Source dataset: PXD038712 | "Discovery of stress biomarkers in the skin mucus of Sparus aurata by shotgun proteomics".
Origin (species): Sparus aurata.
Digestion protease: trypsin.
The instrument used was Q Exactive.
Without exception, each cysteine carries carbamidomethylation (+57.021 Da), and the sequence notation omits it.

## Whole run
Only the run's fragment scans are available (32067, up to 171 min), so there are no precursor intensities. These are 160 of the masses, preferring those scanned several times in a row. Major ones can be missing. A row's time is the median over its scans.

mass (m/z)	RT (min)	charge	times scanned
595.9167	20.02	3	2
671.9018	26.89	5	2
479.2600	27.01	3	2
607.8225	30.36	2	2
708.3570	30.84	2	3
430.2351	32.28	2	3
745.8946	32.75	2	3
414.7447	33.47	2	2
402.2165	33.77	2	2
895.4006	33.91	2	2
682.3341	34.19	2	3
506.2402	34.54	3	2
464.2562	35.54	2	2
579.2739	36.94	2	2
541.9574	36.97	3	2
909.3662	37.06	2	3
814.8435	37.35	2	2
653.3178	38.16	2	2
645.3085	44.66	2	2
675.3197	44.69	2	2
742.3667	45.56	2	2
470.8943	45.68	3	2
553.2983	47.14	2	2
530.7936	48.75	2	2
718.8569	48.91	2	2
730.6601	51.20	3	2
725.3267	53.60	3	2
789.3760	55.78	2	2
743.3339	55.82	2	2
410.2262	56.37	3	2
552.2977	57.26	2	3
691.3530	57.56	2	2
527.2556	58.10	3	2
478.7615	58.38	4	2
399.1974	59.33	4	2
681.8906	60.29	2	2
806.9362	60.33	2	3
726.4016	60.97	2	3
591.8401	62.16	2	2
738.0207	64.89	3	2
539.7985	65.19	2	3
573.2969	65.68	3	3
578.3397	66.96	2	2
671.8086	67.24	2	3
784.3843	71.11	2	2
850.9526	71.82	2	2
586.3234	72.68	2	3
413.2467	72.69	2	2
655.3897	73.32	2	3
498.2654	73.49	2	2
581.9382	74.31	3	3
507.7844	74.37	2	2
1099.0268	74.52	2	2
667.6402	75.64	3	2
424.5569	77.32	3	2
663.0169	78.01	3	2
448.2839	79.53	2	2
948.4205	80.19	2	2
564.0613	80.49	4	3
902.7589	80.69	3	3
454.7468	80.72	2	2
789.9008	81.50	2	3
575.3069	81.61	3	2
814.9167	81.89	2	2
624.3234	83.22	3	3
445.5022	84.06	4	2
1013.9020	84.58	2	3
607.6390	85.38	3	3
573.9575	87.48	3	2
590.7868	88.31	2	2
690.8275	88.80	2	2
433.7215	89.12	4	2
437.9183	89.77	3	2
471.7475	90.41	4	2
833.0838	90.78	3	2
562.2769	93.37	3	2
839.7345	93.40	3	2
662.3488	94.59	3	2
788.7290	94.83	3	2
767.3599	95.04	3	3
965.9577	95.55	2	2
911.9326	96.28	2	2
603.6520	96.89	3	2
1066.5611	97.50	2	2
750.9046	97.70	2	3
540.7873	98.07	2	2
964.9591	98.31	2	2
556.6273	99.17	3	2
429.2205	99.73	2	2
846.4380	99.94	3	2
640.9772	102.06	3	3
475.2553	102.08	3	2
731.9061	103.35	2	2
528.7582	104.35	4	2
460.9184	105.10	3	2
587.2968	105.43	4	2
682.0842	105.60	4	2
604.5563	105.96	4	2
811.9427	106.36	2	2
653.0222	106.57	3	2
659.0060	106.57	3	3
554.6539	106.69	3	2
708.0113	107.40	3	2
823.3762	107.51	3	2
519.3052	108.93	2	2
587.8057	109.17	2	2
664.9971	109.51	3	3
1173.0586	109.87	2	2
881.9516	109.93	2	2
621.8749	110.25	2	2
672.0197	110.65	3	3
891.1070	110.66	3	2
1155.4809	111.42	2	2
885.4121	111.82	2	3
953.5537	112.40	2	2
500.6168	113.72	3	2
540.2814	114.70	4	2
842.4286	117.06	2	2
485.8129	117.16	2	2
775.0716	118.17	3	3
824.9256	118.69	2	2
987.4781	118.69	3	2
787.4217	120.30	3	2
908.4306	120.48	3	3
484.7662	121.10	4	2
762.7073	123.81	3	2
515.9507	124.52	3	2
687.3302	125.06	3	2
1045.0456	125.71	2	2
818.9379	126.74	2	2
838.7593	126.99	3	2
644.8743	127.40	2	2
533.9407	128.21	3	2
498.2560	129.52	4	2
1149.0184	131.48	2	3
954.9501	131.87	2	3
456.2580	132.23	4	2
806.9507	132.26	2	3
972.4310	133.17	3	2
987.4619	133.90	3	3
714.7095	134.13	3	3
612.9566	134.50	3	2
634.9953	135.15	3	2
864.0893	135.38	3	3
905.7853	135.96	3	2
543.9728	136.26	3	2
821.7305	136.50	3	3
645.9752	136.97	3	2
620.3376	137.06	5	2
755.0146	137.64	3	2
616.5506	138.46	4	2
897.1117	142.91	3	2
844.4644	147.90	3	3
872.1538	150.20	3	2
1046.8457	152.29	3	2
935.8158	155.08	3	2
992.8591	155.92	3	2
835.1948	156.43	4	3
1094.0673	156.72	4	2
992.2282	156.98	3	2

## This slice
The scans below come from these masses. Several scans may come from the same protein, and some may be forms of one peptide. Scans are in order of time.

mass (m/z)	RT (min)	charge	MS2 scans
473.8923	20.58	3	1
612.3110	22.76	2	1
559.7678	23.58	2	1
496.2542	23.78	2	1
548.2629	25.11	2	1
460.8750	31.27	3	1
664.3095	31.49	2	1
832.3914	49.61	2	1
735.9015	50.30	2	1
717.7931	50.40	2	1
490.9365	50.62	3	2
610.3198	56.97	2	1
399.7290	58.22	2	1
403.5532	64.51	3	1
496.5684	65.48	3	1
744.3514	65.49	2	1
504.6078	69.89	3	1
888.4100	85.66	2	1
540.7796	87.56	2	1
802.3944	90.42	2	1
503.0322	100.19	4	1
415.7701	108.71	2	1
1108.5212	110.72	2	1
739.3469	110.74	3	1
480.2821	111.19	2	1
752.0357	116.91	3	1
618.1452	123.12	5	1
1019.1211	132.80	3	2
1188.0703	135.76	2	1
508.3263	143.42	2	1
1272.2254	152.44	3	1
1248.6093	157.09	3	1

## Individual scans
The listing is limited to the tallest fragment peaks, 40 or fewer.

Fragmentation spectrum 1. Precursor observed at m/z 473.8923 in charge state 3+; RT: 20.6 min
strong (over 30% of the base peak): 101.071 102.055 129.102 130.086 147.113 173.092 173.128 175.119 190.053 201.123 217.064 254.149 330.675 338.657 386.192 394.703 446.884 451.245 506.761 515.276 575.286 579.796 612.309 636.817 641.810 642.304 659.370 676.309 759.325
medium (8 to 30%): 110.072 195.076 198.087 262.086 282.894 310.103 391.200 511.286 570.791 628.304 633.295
Annotated peaks:
| m/z | ion |
|---|---|
| 175.12 | y1 |
| 330.68 | y5^2 |
| 394.70 | y6^2 |
| 451.25 | y7^2 |
| 515.28 | y8^2 |
| 579.80 | y9^2 |
| 636.82 | y10^2 |
| 262.09 | b2 |
| 386.19 | y6-NH3^2 |
| 506.76 | y8-NH3^2 |
| 570.79 | y9-H2O^2 |
| 628.30 | y10-NH3^2 |
| 198.09 | b2-CH4SO |
| 101.07 | imm. Q |
| 102.06 | imm. E |
Peptide: M(ox)NEQLQAERER - very strong, 99%

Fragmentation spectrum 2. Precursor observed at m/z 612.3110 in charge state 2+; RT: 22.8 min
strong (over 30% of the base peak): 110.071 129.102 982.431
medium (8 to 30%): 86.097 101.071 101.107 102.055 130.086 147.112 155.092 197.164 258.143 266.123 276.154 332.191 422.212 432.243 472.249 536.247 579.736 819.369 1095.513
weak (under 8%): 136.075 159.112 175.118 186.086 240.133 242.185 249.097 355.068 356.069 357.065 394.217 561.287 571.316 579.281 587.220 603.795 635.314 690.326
Annotated peaks:
| m/z | ion |
|---|---|
| 147.11 | y1 |
| 276.15 | y2 |
| 432.24 | y4 |
| 561.29 | y5 |
| 690.33 | y6 |
| 819.37 | y7 |
| 982.43 | y8 |
| 1095.51 | y9 |
| 242.19 | b2 |
| 129.10 | y1-H2O |
| 130.09 | y1-NH3 |
| 258.14 | y2-H2O |
| 101.11 | a1 |
| 603.80 | p-NH3^2 |
| 86.10 | imm. L/I |
| 102.06 | imm. E |
| 136.08 | imm. Y |
Peptide: KIYEEEGVEK - very strong, 99%

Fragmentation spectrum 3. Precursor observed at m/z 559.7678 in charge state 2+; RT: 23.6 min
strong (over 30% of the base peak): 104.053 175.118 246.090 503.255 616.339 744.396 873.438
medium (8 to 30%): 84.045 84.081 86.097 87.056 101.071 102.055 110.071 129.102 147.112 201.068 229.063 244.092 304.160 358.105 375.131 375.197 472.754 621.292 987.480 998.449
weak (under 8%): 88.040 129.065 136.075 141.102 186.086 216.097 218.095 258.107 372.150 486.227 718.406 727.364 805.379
Annotated peaks:
| m/z | ion |
|---|---|
| 175.12 | y1 |
| 304.16 | y2 |
| 375.20 | y3 |
| 503.26 | y4 |
| 616.34 | y5 |
| 744.40 | y6 |
| 873.44 | y7 |
| 987.48 | y8 |
| 246.09 | b2 |
| 375.13 | b3 |
| 486.23 | y4-NH3 |
| 727.36 | y6-NH3 |
| 229.06 | b2-NH3 |
| 358.11 | b3-NH3 |
| 218.10 | a2 |
| 216.10 | internal NE-CO |
| 244.09 | internal NE |
| 258.11 | internal EQ |
| 372.15 | internal NEQ |
| 84.05 | imm. E-H2O |
| 86.10 | imm. L/I |
| 87.06 | imm. N |
| 101.07 | imm. Q |
| 102.06 | imm. E |
| 104.05 | imm. M |
Peptide: MNEQLQAER - very strong, 99%

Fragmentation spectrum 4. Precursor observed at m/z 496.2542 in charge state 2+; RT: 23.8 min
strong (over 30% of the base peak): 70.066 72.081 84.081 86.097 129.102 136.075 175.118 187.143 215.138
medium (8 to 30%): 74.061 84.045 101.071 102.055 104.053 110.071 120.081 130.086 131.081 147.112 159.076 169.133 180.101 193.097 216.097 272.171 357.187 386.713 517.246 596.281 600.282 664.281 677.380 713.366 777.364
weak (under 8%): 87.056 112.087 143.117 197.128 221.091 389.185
Annotated peaks:
| m/z | ion |
|---|---|
| 175.12 | y1 |
| 517.25 | y4 |
| 664.28 | y5 |
| 777.36 | y6 |
| 389.19 | y6^2 |
| 215.14 | b2 |
| 600.28 | y5-CH4SO |
| 713.37 | y6-CH4SO |
| 357.19 | y6-CH4SO^2 |
| 197.13 | b2-H2O |
| 74.06 | a1 |
| 187.14 | a2 |
| 86.10 | imm. L/I |
| 87.06 | imm. N |
| 104.05 | imm. M |
| 112.09 | imm. R-NH3 |
Peptide: TLLM(ox)NNNR - very strong, 99%

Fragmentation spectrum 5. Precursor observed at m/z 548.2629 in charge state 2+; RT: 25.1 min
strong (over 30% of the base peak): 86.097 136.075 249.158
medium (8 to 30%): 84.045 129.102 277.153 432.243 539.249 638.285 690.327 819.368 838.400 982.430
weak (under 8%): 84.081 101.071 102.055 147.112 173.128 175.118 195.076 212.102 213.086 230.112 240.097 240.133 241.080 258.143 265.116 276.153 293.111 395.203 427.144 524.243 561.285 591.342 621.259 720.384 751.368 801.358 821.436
Compared with scan 2, this peptide measures about 128.10 Da lighter. Recurring here: scan 2's y1, y2, y4, y5, y6, y7 and y8.
Annotated peaks:
| m/z | ion |
|---|---|
| 147.11 | y1 |
| 276.15 | y2 |
| 432.24 | y4 |
| 561.29 | y5 |
| 690.33 | y6 |
| 819.37 | y7 |
| 982.43 | y8 |
| 277.15 | b2 |
| 129.10 | y1-H2O |
| 258.14 | y2-H2O |
| 801.36 | y7-H2O |
| 249.16 | a2 |
| 265.12 | internal YE-CO |
| 293.11 | internal YE |
| 84.05 | imm. E-H2O |
| 84.08 | imm. K-NH3 |
| 86.10 | imm. L/I |
| 102.06 | imm. E |
| 136.08 | imm. Y |
Peptide: IYEEEGVEK - very strong, 99%

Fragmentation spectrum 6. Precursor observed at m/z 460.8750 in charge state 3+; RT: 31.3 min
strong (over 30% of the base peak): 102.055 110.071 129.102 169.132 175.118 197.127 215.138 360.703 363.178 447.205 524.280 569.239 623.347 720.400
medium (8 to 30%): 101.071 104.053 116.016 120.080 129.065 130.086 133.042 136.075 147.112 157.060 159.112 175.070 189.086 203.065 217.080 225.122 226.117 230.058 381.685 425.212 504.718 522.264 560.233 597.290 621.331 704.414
Annotated peaks:
| m/z | ion |
|---|---|
| 147.11 | y1 |
| 522.26 | y4 |
| 621.33 | y5 |
| 129.10 | y1-H2O |
| 130.09 | y1-NH3 |
| 133.04 | a1 |
| 101.07 | imm. Q |
| 110.07 | imm. H |
| 120.08 | imm. F |
| 136.08 | imm. Y |
Peptide: CNGQYHVFNNK - strong, 90%

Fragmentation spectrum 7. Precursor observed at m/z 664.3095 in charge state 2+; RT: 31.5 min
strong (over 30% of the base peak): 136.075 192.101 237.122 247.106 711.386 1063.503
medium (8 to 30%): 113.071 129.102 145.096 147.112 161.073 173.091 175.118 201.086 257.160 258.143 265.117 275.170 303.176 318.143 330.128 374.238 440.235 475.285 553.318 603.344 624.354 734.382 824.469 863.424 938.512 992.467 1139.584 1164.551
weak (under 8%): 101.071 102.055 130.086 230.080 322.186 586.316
Annotated peaks:
| m/z | ion |
|---|---|
| 147.11 | y1 |
| 275.17 | y2 |
| 374.24 | y3 |
| 475.29 | y4 |
| 603.34 | y5 |
| 734.38 | y6 |
| 863.42 | y7 |
| 992.47 | y8 |
| 1063.50 | y9 |
| 1164.55 | y10 |
| 265.12 | b2 |
| 129.10 | y1-H2O |
| 130.09 | y1-NH3 |
| 257.16 | y2-H2O |
| 258.14 | y2-NH3 |
| 586.32 | y5-NH3 |
| 247.11 | b2-H2O |
| 318.14 | b3-H2O |
| 237.12 | a2 |
| 145.10 | internal TA-CO |
| 173.09 | internal TA |
| 201.09 | internal AE |
| 330.13 | internal AEE |
| 101.07 | imm. Q |
| 102.06 | imm. E |
| 136.08 | imm. Y |
Peptide: YTAEEMQTVQK - strong, 90%
Probably co-isolated: GMGGSNLSAIHQR [z=2] - y1 175.12, y2 303.18, y3 440.24, y4 553.32, y5 624.35, y6 711.39, y7 824.47, y8 938.51, y11 1139.58

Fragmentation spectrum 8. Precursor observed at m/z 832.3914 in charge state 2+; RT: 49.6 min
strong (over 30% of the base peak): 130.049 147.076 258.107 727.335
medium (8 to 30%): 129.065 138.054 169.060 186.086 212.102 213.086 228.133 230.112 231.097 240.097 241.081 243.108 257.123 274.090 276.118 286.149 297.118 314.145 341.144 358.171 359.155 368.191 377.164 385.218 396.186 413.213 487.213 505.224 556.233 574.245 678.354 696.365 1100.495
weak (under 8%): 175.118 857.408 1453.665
Annotated peaks:
| m/z | ion |
|---|---|
| 147.08 | y1 |
| 276.12 | y2 |
| 377.16 | y3 |
| 505.22 | y4 |
| 186.09 | b2 |
| 243.11 | b3 |
| 314.15 | b4 |
| 413.21 | b5 |
| 129.07 | y1-H2O |
| 130.05 | y1-NH3 |
| 258.11 | y2-H2O |
| 359.16 | y3-H2O |
| 487.21 | y4-H2O |
| 169.06 | b2-NH3 |
| 297.12 | b4-NH3 |
| 396.19 | b5-NH3 |
| 696.37 | b8-H2O |
| 286.15 | a4 |
| 385.22 | a5 |
| 212.10 | internal TQ-H2O |
| 213.09 | internal TE-H2O |
| 228.13 | internal GAV |
| 230.11 | internal TQ |
| 231.10 | internal TE |
| 257.12 | internal QQ |
| 358.17 | internal TQQ |
Peptide: GQGAVSTITDTQQTEQ - very strong, 99%

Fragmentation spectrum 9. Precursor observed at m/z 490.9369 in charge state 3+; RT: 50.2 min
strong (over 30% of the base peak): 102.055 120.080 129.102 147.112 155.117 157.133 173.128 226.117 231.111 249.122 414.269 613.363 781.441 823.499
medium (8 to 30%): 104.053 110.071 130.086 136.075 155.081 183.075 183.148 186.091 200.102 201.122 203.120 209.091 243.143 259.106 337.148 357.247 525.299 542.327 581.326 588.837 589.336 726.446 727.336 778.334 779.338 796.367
Annotated peaks:
| m/z | ion |
|---|---|
| 147.11 | y1 |
| 357.25 | y3 |
| 414.27 | y4 |
| 542.33 | y5 |
| 613.36 | y6 |
| 726.45 | y7 |
| 823.50 | y8 |
| 129.10 | y1-H2O |
| 130.09 | y1-NH3 |
| 525.30 | y5-NH3 |
| 588.84 | y11-H2O^2 |
| 259.11 | b2-H2O |
| 727.34 | b6-H2O |
| 102.06 | a1 |
| 249.12 | a2 |
| 155.08 | internal GP |
| 200.10 | internal AQ |
| 243.14 | internal NK |
| 120.08 | imm. F |
| 589.34 | y11-H2O^2 M+1 |
Peptide: EFENKPLAQGPLK - very strong, 99%

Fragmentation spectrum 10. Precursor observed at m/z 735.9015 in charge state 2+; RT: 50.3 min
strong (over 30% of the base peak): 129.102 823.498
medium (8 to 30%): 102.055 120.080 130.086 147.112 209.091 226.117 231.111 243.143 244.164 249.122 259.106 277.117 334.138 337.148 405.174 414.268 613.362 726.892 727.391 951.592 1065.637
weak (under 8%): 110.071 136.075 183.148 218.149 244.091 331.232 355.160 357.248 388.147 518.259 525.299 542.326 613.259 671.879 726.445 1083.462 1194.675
Same neutral mass as scan 9, in a different charge state and at about the same time. The peaks in common include scan 9's y1, y3, y4, y5, y6, y7 and y8.
Annotated peaks:
| m/z | ion |
|---|---|
| 147.11 | y1 |
| 357.25 | y3 |
| 414.27 | y4 |
| 542.33 | y5 |
| 613.36 | y6 |
| 726.45 | y7 |
| 823.50 | y8 |
| 951.59 | y9 |
| 1065.64 | y10 |
| 1194.68 | y11 |
| 277.12 | b2 |
| 129.10 | y1-H2O |
| 130.09 | y1-NH3 |
| 525.30 | y5-NH3 |
| 259.11 | b2-H2O |
| 388.15 | b3-H2O |
| 102.06 | a1 |
| 249.12 | a2 |
| 726.89 | p-H2O^2 |
| 243.14 | internal NK |
| 244.09 | internal EN |
| 120.08 | imm. F |
| 727.39 | p-H2O^2 M+1 |
Peptide: EFENKPLAQGPLK - very strong, 99%

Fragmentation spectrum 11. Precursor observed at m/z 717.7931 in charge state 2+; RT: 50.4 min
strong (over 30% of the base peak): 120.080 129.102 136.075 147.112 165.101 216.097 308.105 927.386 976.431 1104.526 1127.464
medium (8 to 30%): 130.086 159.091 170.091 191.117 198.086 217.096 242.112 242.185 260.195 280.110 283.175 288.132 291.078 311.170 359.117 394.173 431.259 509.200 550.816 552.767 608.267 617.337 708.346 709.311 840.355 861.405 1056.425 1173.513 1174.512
Annotated peaks:
| m/z | ion |
|---|---|
| 147.11 | y1 |
| 394.17 | y3 |
| 509.20 | y4 |
| 608.27 | y5 |
| 709.31 | y6 |
| 840.36 | y7 |
| 927.39 | y8 |
| 1056.43 | y9 |
| 1127.46 | y10 |
| 308.11 | b2 |
| 129.10 | y1-H2O |
| 130.09 | y1-NH3 |
| 280.11 | a2 |
| 120.08 | imm. F |
Peptide: FCAESMTVDCSK - strong, 90%
Probably co-isolated: GGTLKDDEWGNIK [z=2] - b3 216.10, y2 260.20, y4 431.26, y5 617.34, y7 861.41, y8 976.43, y9 1104.53, b11 1173.51

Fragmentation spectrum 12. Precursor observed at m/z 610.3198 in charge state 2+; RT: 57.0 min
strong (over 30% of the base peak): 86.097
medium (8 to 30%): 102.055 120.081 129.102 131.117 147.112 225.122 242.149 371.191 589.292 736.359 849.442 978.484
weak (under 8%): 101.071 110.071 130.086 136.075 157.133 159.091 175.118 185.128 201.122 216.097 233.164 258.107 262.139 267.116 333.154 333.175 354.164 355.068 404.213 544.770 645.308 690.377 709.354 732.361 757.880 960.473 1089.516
Annotated peaks:
| m/z | ion |
|---|---|
| 147.11 | y1 |
| 262.14 | y2 |
| 333.18 | y3 |
| 404.21 | y4 |
| 589.29 | y6 |
| 736.36 | y7 |
| 849.44 | y8 |
| 978.48 | y9 |
| 242.15 | b2 |
| 371.19 | b3 |
| 129.10 | y1-H2O |
| 130.09 | y1-NH3 |
| 960.47 | y9-H2O |
| 1089.52 | y10-NH3 |
| 544.77 | y10-H2O^2 |
| 225.12 | b2-NH3 |
| 354.16 | b3-NH3 |
| 258.11 | internal QE |
| 333.15 | internal FGQ |
| 86.10 | imm. L/I |
| 101.07 | imm. Q |
| 102.06 | imm. E |
| 120.08 | imm. F |
Peptide: IQEIFGQAADK - very strong, 99%

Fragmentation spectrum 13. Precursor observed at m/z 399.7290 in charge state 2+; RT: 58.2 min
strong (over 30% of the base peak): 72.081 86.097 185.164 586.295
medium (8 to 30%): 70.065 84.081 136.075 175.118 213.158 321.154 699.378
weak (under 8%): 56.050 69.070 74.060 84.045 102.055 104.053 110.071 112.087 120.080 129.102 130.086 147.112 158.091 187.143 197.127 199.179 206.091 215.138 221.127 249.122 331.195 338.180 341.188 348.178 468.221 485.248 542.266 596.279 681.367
Annotated peaks:
| m/z | ion |
|---|---|
| 175.12 | y1 |
| 586.30 | y5 |
| 699.38 | y6 |
| 213.16 | b2 |
| 158.09 | y1-NH3 |
| 681.37 | y6-H2O |
| 341.19 | y6-H2O^2 |
| 185.16 | a2 |
| 70.07 | imm. P |
| 72.08 | imm. V |
| 84.05 | imm. E-H2O |
| 86.10 | imm. L/I |
| 102.06 | imm. E |
| 112.09 | imm. R-NH3 |
Peptide: VIAENPR - moderate, 75%

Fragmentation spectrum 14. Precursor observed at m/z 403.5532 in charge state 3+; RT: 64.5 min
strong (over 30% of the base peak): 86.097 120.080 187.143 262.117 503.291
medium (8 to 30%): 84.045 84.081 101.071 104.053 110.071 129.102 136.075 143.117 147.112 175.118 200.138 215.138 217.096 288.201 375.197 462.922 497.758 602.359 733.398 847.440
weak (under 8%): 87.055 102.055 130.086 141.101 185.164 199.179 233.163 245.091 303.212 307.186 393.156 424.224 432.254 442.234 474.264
Annotated peaks:
| m/z | ion |
|---|---|
| 147.11 | y1 |
| 303.21 | y2 |
| 432.25 | y3 |
| 503.29 | y4 |
| 602.36 | y5 |
| 733.40 | y6 |
| 847.44 | y7 |
| 424.22 | y7^2 |
| 497.76 | y8^2 |
| 215.14 | b2 |
| 129.10 | y1-H2O |
| 130.09 | y1-NH3 |
| 187.14 | a2 |
| 262.12 | internal FN |
| 393.16 | internal FNM |
| 84.05 | imm. E-H2O |
| 84.08 | imm. K-NH3 |
| 86.10 | imm. L/I |
| 87.06 | imm. N |
| 102.06 | imm. E |
| 104.05 | imm. M |
| 120.08 | imm. F |
Peptide: TLFNMVAERK - very strong, 99%

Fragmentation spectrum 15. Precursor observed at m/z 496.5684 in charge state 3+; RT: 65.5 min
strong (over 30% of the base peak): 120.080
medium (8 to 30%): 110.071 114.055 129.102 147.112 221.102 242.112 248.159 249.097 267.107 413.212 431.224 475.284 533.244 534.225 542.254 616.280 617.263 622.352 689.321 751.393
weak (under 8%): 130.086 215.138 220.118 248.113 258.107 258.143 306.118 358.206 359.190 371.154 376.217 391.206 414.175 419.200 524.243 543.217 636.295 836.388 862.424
Annotated peaks:
| m/z | ion |
|---|---|
| 147.11 | y1 |
| 413.21 | y3 |
| 542.25 | y4 |
| 689.32 | y5 |
| 836.39 | y6 |
| 129.10 | y1-H2O |
| 130.09 | y1-NH3 |
| 258.14 | y2-H2O |
| 524.24 | y4-H2O |
| 248.11 | b2-H2O |
| 249.10 | b2-NH3 |
| 306.12 | b3-NH3 |
| 419.20 | b4-NH3 |
| 533.24 | b5-H2O |
| 534.23 | b5-NH3 |
| 267.11 | internal EH |
| 414.18 | internal FEH |
| 543.22 | internal FEHE |
| 110.07 | imm. H |
| 120.08 | imm. F |
Peptide: QHGLDTFFEHEK - strong, 90%

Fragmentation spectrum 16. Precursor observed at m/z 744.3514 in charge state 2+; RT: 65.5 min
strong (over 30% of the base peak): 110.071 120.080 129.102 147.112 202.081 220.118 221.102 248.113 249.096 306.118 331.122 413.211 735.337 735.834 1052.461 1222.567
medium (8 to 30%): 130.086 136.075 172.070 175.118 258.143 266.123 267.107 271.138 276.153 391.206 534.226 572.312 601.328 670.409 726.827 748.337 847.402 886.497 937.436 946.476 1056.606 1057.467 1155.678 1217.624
Annotated peaks:
| m/z | ion |
|---|---|
| 147.11 | y1 |
| 276.15 | y2 |
| 413.21 | y3 |
| 937.44 | y7 |
| 1052.46 | y8 |
| 1222.57 | y10 |
| 266.12 | b2 |
| 129.10 | y1-H2O |
| 130.09 | y1-NH3 |
| 258.14 | y2-H2O |
| 248.11 | b2-H2O |
| 249.10 | b2-NH3 |
| 306.12 | b3-NH3 |
| 534.23 | b5-NH3 |
| 1057.47 | b9-H2O |
| 735.34 | p-H2O^2 |
| 735.83 | p-NH3^2 |
| 267.11 | internal EH |
| 110.07 | imm. H |
| 120.08 | imm. F |
Peptide: QHGLDTFFEHEK - very strong, 99%

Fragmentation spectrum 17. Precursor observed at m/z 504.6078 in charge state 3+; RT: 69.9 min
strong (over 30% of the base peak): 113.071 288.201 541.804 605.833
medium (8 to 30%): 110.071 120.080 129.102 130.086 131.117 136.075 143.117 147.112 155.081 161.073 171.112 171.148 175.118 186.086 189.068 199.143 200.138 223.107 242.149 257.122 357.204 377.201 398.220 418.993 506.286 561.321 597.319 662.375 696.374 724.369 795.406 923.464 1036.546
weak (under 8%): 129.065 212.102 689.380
Annotated peaks:
| m/z | ion |
|---|---|
| 175.12 | y1 |
| 288.20 | y2 |
| 357.20 | y6^2 |
| 506.29 | y9^2 |
| 541.80 | y10^2 |
| 605.83 | y11^2 |
| 662.38 | y12^2 |
| 189.07 | b2 |
| 696.37 | y6-NH3 |
| 597.32 | y11-NH3^2 |
| 161.07 | a2 |
| 129.07 | internal AG |
| 155.08 | internal PG |
| 186.09 | internal GQ |
| 242.15 | internal LQ |
| 257.12 | internal QAG |
Peptide: GMLQAGQIPGRDLR - very strong, 99%

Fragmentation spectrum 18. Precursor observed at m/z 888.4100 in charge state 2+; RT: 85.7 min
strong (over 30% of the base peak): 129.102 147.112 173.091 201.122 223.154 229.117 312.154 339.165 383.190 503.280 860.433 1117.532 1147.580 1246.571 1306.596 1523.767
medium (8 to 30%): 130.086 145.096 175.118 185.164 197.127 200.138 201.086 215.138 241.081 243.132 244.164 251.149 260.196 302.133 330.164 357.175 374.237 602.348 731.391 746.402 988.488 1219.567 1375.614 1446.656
Annotated peaks:
| m/z | ion |
|---|---|
| 147.11 | y1 |
| 260.20 | y2 |
| 374.24 | y3 |
| 503.28 | y4 |
| 602.35 | y5 |
| 731.39 | y6 |
| 860.43 | y7 |
| 988.49 | y8 |
| 1117.53 | y9 |
| 1246.57 | y10 |
| 1375.61 | y11 |
| 1446.66 | y12 |
| 229.12 | b2 |
| 330.16 | b3 |
| 129.10 | y1-H2O |
| 130.09 | y1-NH3 |
| 312.15 | b3-H2O |
| 383.19 | b4-H2O |
| 201.12 | a2 |
| 145.10 | internal TA-CO |
| 173.09 | internal TA |
| 197.13 | internal IT-H2O |
| 201.09 | internal AE |
| 215.14 | internal IT |
| 302.13 | internal TAE |
| 339.17 | internal ENL-H2O |
| 357.18 | internal ENL |
Peptide: DITAEEEQEEVENLK - very strong, 99%

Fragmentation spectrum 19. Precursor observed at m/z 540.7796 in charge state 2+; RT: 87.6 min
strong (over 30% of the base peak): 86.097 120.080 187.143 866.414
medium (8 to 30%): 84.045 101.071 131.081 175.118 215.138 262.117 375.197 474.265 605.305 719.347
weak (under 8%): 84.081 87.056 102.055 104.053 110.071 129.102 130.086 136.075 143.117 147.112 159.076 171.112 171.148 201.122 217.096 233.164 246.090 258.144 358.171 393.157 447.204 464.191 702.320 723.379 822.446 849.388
Relative to scan 14, the neutral mass is about 128.09 Da lighter. The peaks in common include that scan's b2. Moved by the same mass: that scan's y2 to 175.12 (y1 here), y4 to 375.20 (y3 here), y5 to 474.27 (y4 here), y6 to 605.31 (y5 here), y7 to 719.35 (y6 here).
Annotated peaks:
| m/z | ion |
|---|---|
| 175.12 | y1 |
| 375.20 | y3 |
| 474.27 | y4 |
| 605.31 | y5 |
| 719.35 | y6 |
| 866.41 | y7 |
| 215.14 | b2 |
| 358.17 | y3-NH3 |
| 702.32 | y6-NH3 |
| 849.39 | y7-NH3 |
| 187.14 | a2 |
| 143.12 | internal VA-CO |
| 171.11 | internal VA |
| 246.09 | internal NM |
| 262.12 | internal FN |
| 393.16 | internal FNM |
| 84.05 | imm. E-H2O |
| 86.10 | imm. L/I |
| 87.06 | imm. N |
| 102.06 | imm. E |
| 104.05 | imm. M |
| 120.08 | imm. F |
Peptide: TLFNMVAER - very strong, 99%

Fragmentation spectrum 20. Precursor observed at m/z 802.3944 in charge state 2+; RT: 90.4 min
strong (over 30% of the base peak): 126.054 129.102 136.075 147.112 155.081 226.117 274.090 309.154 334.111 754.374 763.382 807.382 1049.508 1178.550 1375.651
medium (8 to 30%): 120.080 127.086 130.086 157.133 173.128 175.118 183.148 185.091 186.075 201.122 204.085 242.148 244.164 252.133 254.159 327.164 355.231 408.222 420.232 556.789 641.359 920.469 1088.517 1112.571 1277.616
Annotated peaks:
| m/z | ion |
|---|---|
| 147.11 | y1 |
| 807.38 | y7 |
| 920.47 | y8 |
| 1049.51 | y9 |
| 1178.55 | y10 |
| 1277.62 | y11 |
| 155.08 | b2 |
| 226.12 | b3 |
| 327.16 | b4 |
| 129.10 | y1-H2O |
| 130.09 | y1-NH3 |
| 309.15 | b4-H2O |
| 408.22 | b5-H2O |
| 127.09 | a2 |
| 120.08 | imm. F |
Peptide: GPATVEELPSAFEEK - very strong, 99%

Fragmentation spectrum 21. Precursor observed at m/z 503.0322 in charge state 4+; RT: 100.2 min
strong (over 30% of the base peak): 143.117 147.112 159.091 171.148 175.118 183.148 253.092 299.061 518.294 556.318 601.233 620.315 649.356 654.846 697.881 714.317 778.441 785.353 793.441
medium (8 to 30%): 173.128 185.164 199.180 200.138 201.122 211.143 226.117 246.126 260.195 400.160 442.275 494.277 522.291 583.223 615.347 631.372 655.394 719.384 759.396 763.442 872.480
Annotated peaks:
| m/z | ion |
|---|---|
| 147.11 | y1 |
| 260.20 | y2 |
| 649.36 | y11^2 |
| 697.88 | y12^2 |
| 518.29 | b4 |
| 615.35 | b5 |
Peptide: KIEFPPPNEEARLDILK - strong, 90%

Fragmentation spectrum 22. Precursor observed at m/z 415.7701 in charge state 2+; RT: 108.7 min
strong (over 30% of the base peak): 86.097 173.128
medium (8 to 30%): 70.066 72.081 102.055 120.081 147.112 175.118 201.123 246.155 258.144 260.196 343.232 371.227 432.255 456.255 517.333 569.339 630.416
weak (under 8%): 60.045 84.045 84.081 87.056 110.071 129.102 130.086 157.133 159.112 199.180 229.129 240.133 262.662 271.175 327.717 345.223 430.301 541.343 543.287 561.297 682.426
Annotated peaks:
| m/z | ion |
|---|---|
| 147.11 | y1 |
| 260.20 | y2 |
| 430.30 | y4 |
| 517.33 | y5 |
| 630.42 | y6 |
| 201.12 | b2 |
| 129.10 | y1-H2O |
| 130.09 | y1-NH3 |
| 60.05 | a1 |
| 173.13 | a2 |
| 240.13 | internal LSG-H2O |
| 258.14 | internal LSG |
| 371.23 | internal LLSG |
| 84.08 | imm. K-NH3 |
| 86.10 | imm. L/I |
Peptide: SLLSGLLK - very strong, 98%

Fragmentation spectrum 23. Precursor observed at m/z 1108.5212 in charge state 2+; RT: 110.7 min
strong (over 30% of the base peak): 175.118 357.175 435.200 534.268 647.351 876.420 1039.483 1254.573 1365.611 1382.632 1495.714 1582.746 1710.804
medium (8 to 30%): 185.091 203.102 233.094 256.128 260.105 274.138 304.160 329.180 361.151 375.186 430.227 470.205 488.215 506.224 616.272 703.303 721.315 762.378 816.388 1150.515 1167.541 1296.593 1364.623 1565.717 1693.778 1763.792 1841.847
Annotated peaks:
| m/z | ion |
|---|---|
| 175.12 | y1 |
| 304.16 | y2 |
| 435.20 | y3 |
| 534.27 | y4 |
| 647.35 | y5 |
| 762.38 | y6 |
| 876.42 | y7 |
| 1039.48 | y8 |
| 1167.54 | y9 |
| 1254.57 | y10 |
| 1382.63 | y11 |
| 1495.71 | y12 |
| 1582.75 | y13 |
| 1710.80 | y14 |
| 1841.85 | y15 |
| 203.10 | b2 |
| 274.14 | b3 |
| 375.19 | b4 |
| 506.22 | b5 |
| 721.32 | b7 |
| 1150.52 | y9-NH3 |
| 1364.62 | y11-H2O |
| 1365.61 | y11-NH3 |
| 1565.72 | y13-NH3 |
| 1693.78 | y14-NH3 |
| 185.09 | b2-H2O |
| 256.13 | b3-H2O |
| 357.18 | b4-H2O |
| 488.22 | b5-H2O |
| 616.27 | b6-H2O |
| 703.30 | b7-H2O |
| 816.39 | b8-H2O |
| 233.09 | internal TM |
| 260.11 | internal MQ |
| 329.18 | internal QSI |
| 361.15 | internal TMQ |
Peptide: TTATMQSIQSQYNDIVMER - moderate, 75%

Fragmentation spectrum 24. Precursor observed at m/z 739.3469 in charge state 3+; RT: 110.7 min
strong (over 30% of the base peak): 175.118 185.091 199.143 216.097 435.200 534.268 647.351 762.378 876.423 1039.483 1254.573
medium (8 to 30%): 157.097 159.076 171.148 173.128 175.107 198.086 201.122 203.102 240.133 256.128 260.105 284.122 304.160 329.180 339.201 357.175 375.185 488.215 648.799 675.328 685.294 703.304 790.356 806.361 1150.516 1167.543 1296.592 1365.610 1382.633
Annotated peaks:
| m/z | ion |
|---|---|
| 175.12 | y1 |
| 304.16 | y2 |
| 435.20 | y3 |
| 534.27 | y4 |
| 647.35 | y5 |
| 762.38 | y6 |
| 876.42 | y7 |
| 1039.48 | y8 |
| 1167.54 | y9 |
| 1254.57 | y10 |
| 1382.63 | y11 |
| 203.10 | b2 |
| 375.19 | b4 |
| 1150.52 | y9-NH3 |
| 1365.61 | y11-NH3 |
| 185.09 | b2-H2O |
| 256.13 | b3-H2O |
| 357.18 | b4-H2O |
| 488.22 | b5-H2O |
| 703.30 | b7-H2O |
| 175.11 | a2 |
| 173.13 | internal SI-CO |
| 198.09 | internal QS-H2O |
| 201.12 | internal SI |
| 216.10 | internal QS |
| 260.11 | internal MQ |
| 329.18 | internal QSI |
Peptide: TTATMQSIQSQYNDIVMER - moderate, 75%

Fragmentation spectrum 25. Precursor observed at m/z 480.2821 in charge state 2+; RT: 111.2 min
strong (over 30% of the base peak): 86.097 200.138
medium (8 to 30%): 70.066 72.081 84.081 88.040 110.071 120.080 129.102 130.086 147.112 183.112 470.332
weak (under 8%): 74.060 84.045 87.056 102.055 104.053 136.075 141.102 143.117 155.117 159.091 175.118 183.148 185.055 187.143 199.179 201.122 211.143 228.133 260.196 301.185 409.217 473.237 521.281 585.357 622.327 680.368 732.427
Annotated peaks:
| m/z | ion |
|---|---|
| 147.11 | y1 |
| 260.20 | y2 |
| 470.33 | y4 |
| 585.36 | y5 |
| 732.43 | y6 |
| 228.13 | b2 |
| 129.10 | y1-H2O |
| 130.09 | y1-NH3 |
| 87.06 | a1 |
| 200.14 | a2 |
| 183.15 | internal PL-CO |
| 211.14 | internal PL |
| 473.24 | internal IFDP |
| 70.07 | imm. P |
| 84.08 | imm. K-NH3 |
| 86.10 | imm. L/I |
| 88.04 | imm. D |
| 120.08 | imm. F |
Peptide: NIFDPLIK - very strong, 99%

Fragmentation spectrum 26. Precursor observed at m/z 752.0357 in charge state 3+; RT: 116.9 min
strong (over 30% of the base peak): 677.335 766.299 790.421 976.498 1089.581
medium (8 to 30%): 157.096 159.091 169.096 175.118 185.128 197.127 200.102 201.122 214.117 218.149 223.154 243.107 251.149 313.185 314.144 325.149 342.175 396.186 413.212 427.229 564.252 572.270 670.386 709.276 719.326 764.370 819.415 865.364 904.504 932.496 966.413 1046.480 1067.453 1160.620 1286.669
Annotated peaks:
| m/z | ion |
|---|---|
| 218.15 | y2 |
| 709.28 | y6 |
| 766.30 | y7 |
| 865.36 | y8 |
| 966.41 | y9 |
| 1067.45 | y10 |
| 819.42 | b8 |
| 201.12 | y2-NH3 |
Peptide: SATAEFVLPTAVTTVGSECDAK - strong, 90%

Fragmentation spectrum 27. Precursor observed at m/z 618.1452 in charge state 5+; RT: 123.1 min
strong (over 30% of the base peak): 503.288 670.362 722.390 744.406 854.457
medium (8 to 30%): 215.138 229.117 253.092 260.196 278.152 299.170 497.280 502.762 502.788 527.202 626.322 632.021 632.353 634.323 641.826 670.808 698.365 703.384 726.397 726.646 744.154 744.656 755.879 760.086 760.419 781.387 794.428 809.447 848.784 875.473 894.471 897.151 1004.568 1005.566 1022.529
Annotated peaks:
| m/z | ion |
|---|---|
| 497.28 | y4 |
| 626.32 | y5 |
| 632.02 | y16^3 |
| 670.36 | y17^3 |
| 703.38 | y18^3 |
| 722.39 | y19^3 |
| 760.09 | y20^3 |
| 854.46 | y23^3 |
| 897.15 | y24^3 |
| 299.17 | b3 |
| 809.45 | b8 |
| 632.35 | y16^3 M+1 |
| 760.42 | y20^3 M+1 |
Peptide: IANVKPADLGVDLTSRLEVVRVDEPPQR - strong, 90%

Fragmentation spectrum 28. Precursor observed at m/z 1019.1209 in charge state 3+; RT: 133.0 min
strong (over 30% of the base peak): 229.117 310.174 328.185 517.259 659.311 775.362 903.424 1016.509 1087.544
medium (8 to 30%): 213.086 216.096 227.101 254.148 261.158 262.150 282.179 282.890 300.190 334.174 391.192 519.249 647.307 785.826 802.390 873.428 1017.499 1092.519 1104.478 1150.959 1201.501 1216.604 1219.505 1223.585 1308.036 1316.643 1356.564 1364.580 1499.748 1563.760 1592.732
Annotated peaks:
| m/z | ion |
|---|---|
| 659.31 | y5 |
| 1104.48 | y9 |
| 1219.51 | y10 |
| 1356.56 | y11 |
| 1150.96 | y19^2 |
| 1308.04 | y22^2 |
| 1364.58 | y23^2 |
| 229.12 | b2 |
| 328.19 | b3 |
| 1201.50 | y10-H2O |
| 310.17 | b3-H2O |
| 300.19 | a3 |
Peptide: (ac)-VSVINTVDTSHEDM(ox)IHDAQMDYYGTR - strong, 90%

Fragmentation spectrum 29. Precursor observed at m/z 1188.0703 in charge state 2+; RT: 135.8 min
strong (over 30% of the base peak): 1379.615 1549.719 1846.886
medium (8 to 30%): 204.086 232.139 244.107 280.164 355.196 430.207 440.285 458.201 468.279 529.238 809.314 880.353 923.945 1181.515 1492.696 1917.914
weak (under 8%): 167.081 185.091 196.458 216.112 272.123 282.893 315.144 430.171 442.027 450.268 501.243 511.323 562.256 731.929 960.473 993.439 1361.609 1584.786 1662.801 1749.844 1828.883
Annotated peaks:
| m/z | ion |
|---|---|
| 232.14 | y2 |
| 562.26 | y5 |
| 809.31 | y7 |
| 880.35 | y8 |
| 993.44 | y9 |
| 1181.52 | y11 |
| 1379.62 | y13 |
| 1492.70 | y14 |
| 1549.72 | y15 |
| 1662.80 | y16 |
| 1749.84 | y17 |
| 1846.89 | y18 |
| 923.95 | y18^2 |
| 1917.91 | y19 |
| 272.12 | b3 |
| 458.20 | b4 |
| 529.24 | b5 |
| 1361.61 | y13-H2O |
| 1828.88 | y18-H2O |
| 430.21 | a4 |
| 501.24 | a5 |
| 167.08 | internal PS-H2O |
| 185.09 | internal PS |
| 216.11 | internal GW-CO |
| 244.11 | internal GW |
| 315.14 | internal GWA |
| 355.20 | internal PSIG |
| 468.28 | internal PSIGL |
Peptide: DVGWAPSIGLPTSTIASCSQDGR - very strong, 99%

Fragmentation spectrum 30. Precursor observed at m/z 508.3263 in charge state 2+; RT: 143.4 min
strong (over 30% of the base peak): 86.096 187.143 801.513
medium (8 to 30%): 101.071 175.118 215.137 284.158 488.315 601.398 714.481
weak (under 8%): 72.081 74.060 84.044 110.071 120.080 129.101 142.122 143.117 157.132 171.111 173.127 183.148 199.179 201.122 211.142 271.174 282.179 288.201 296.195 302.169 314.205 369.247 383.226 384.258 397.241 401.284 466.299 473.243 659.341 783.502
Annotated peaks:
| m/z | ion |
|---|---|
| 175.12 | y1 |
| 288.20 | y2 |
| 401.28 | y3 |
| 488.32 | y4 |
| 601.40 | y5 |
| 714.48 | y6 |
| 801.51 | y7 |
| 215.14 | b2 |
| 302.17 | b3 |
| 271.17 | y2-NH3 |
| 384.26 | y3-NH3 |
| 783.50 | y7-H2O |
| 284.16 | b3-H2O |
| 397.24 | b4-H2O |
| 74.06 | a1 |
| 187.14 | a2 |
| 173.13 | internal LS-CO |
| 201.12 | internal LS |
| 296.20 | internal LSL-H2O |
| 314.21 | internal LSL |
| 86.10 | imm. L/I |
Peptide: TLSLLSLLR - strong, 90%

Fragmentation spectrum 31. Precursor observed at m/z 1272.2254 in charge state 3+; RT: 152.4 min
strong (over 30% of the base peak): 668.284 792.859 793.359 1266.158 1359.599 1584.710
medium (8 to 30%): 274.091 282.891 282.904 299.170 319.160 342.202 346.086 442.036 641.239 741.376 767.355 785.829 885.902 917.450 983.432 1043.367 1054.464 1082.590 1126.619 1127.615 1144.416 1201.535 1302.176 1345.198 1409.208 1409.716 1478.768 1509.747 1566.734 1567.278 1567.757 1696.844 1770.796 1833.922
Annotated peaks:
| m/z | ion |
|---|---|
| 319.16 | y3 |
| 668.28 | y6 |
| 767.36 | y7 |
| 983.43 | y9 |
| 1054.46 | y10 |
| 1201.54 | y11 |
| 1359.60 | y13 |
| 1584.71 | y15 |
| 792.86 | y15^2 |
| 1770.80 | y16 |
| 885.90 | y16^2 |
| 641.24 | b6 |
| 1043.37 | b9 |
| 1144.42 | b10 |
| 342.20 | internal LLD |
| 346.09 | internal DDD |
| 793.36 | y15^2 M+1 |
Peptide: (pyro)-QAIDDDCNQTGQMTAALLDWPQGTFASEVSFDGDK - strong, 90%

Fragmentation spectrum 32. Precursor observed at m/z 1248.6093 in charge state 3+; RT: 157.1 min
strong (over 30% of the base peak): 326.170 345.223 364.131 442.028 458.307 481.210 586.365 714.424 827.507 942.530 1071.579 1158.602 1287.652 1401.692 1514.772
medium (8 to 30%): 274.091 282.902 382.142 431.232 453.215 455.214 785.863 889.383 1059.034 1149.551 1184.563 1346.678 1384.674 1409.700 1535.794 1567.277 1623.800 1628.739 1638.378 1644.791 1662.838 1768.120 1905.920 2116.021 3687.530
Annotated peaks:
| m/z | ion |
|---|---|
| 345.22 | y3 |
| 458.31 | y4 |
| 586.37 | y5 |
| 714.42 | y6 |
| 827.51 | y7 |
| 942.53 | y8 |
| 1071.58 | y9 |
| 1158.60 | y10 |
| 1287.65 | y11 |
| 1401.69 | y12 |
| 1514.77 | y13 |
| 1905.92 | y16 |
| 382.14 | b3 |
| 481.21 | b4 |
| 1184.56 | b11 |
| 1628.74 | b15 |
| 1384.67 | y12-NH3 |
| 1623.80 | y29-NH3^2 |
| 364.13 | b3-H2O |
| 453.22 | a4 |
| 326.17 | internal PID |
| 431.23 | internal SMVL |
| 455.21 | internal PIDE |
Peptide: YSMVLFTGGDLLEDSPIDEFLNESEDLQQLVAR - very strong, 99%

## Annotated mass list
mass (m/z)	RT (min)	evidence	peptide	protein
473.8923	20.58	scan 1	M(ox)NEQLQAERER	a variant or close relative of GTPase IMAP family member 7-like (A0A671V9X4)
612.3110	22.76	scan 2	KIYEEEGVEK	5'-nucleotidase, cytosolic IB b (A0A671Y2P5)
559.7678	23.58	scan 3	MNEQLQAER	GTPase IMAP family member 7-like (A0A671V9X4)
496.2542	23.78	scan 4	TLLM(ox)NNNR	SNRPA1
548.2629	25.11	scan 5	IYEEEGVEK	5'-nucleotidase, cytosolic IB b (A0A671Y2P5)
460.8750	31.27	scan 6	CNGQYHVFNNK	GTPase IMAP family member 7-like (A0A671V9X4)
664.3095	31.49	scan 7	YTAEEMQTVQK	GTPase IMAP family member 7-like (A0A671V9X4)
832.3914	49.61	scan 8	GQGAVSTITDTQQTEQ	SEC13
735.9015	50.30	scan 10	EFENKPLAQGPLK	5'-nucleotidase, cytosolic IB b (A0A671Y2P5)
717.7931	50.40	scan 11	FCAESMTVDCSK	a variant or close relative of GTPase IMAP family member 7-like (A0A671V9X4)
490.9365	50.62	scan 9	EFENKPLAQGPLK	5'-nucleotidase, cytosolic IB b (A0A671Y2P5)
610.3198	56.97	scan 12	IQEIFGQAADK	GTPase IMAP family member 7-like (A0A671V9X4)
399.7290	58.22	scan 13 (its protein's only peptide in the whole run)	VIAENPR (uncertain)	MPP3, if the peptide is right (rests on one peptide)
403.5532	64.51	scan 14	TLFNMVAERK	5'-nucleotidase, cytosolic IB b (A0A671Y2P5)
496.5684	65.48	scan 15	QHGLDTFFEHEK	5'-nucleotidase, cytosolic IB b (A0A671Y2P5)
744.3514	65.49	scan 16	QHGLDTFFEHEK	5'-nucleotidase, cytosolic IB b (A0A671Y2P5)
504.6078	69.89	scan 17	GMLQAGQIPGRDLR	SNRPA1
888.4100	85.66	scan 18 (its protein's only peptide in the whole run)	DITAEEEQEEVENLK	pank1a (rests on one peptide)
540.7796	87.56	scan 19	TLFNMVAER	5'-nucleotidase, cytosolic IB b (A0A671Y2P5)
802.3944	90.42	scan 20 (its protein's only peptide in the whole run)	GPATVEELPSAFEEK	GIPC1 (rests on one peptide)
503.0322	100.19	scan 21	KIEFPPPNEEARLDILK	PSMC5
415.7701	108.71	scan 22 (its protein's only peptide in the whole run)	SLLSGLLK	AKT1 (rests on one peptide)
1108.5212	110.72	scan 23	TTATMQSIQSQYNDIVMER (uncertain)	-
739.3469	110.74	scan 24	TTATMQSIQSQYNDIVMER (uncertain)	-
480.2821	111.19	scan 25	NIFDPLIK	GTPase IMAP family member 7-like (A0A671V9X4)
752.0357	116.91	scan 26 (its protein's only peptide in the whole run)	SATAEFVLPTAVTTVGSECDAK	LAMP2 (rests on one peptide)
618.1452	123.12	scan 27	IANVKPADLGVDLTSRLEVVRVDEPPQR	ETFB
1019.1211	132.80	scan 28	(ac)-VSVINTVDTSHEDM(ox)IHDAQMDYYGTR	SEC13
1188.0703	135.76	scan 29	DVGWAPSIGLPTSTIASCSQDGR	SEC13
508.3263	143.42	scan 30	TLSLLSLLR	SNRPA1
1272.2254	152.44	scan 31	(pyro)-QAIDDDCNQTGQMTAALLDWPQGTFASEVSFDGDK	ETFB
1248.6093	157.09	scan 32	YSMVLFTGGDLLEDSPIDEFLNESEDLQQLVAR	a variant or close relative of GTPase IMAP family member 7-like (A0A671V9X4)

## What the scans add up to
- Scans 1, 3, 6, 7, 11, 12, 25 and 32: 8 peptides of GTPase IMAP family member 7-like (LOC115591705, A0A671V9X4) or of its close relatives.
- Scans 2, 5, 9, 10, 14, 15, 16 and 19: 6 peptides of 5'-nucleotidase, cytosolic IB b (LOC115574610, A0A671Y2P5). These scans cover residues 89-107 and 256-280 of its 397 residues.
- Scans 4, 17 and 30: 3 peptides of Small nuclear ribonucleoprotein polypeptide A' (SNRPA1, A0A671UBW3). These scans cover residues 68-75, 114-122 and 222-235 of its 293 residues.
- Scans 8, 28 and 29: 3 peptides of Protein SEC13 homolog (SEC13, A0A671U550). These scans cover residues 2-27, 216-238 and 305-320 of its 320 residues.
- Scans 27 and 31: 2 peptides of Electron transfer flavoprotein subunit beta (ETFB, A0A671Y1S7). These scans cover residues 124-158 and 205-232 of its 254 residues.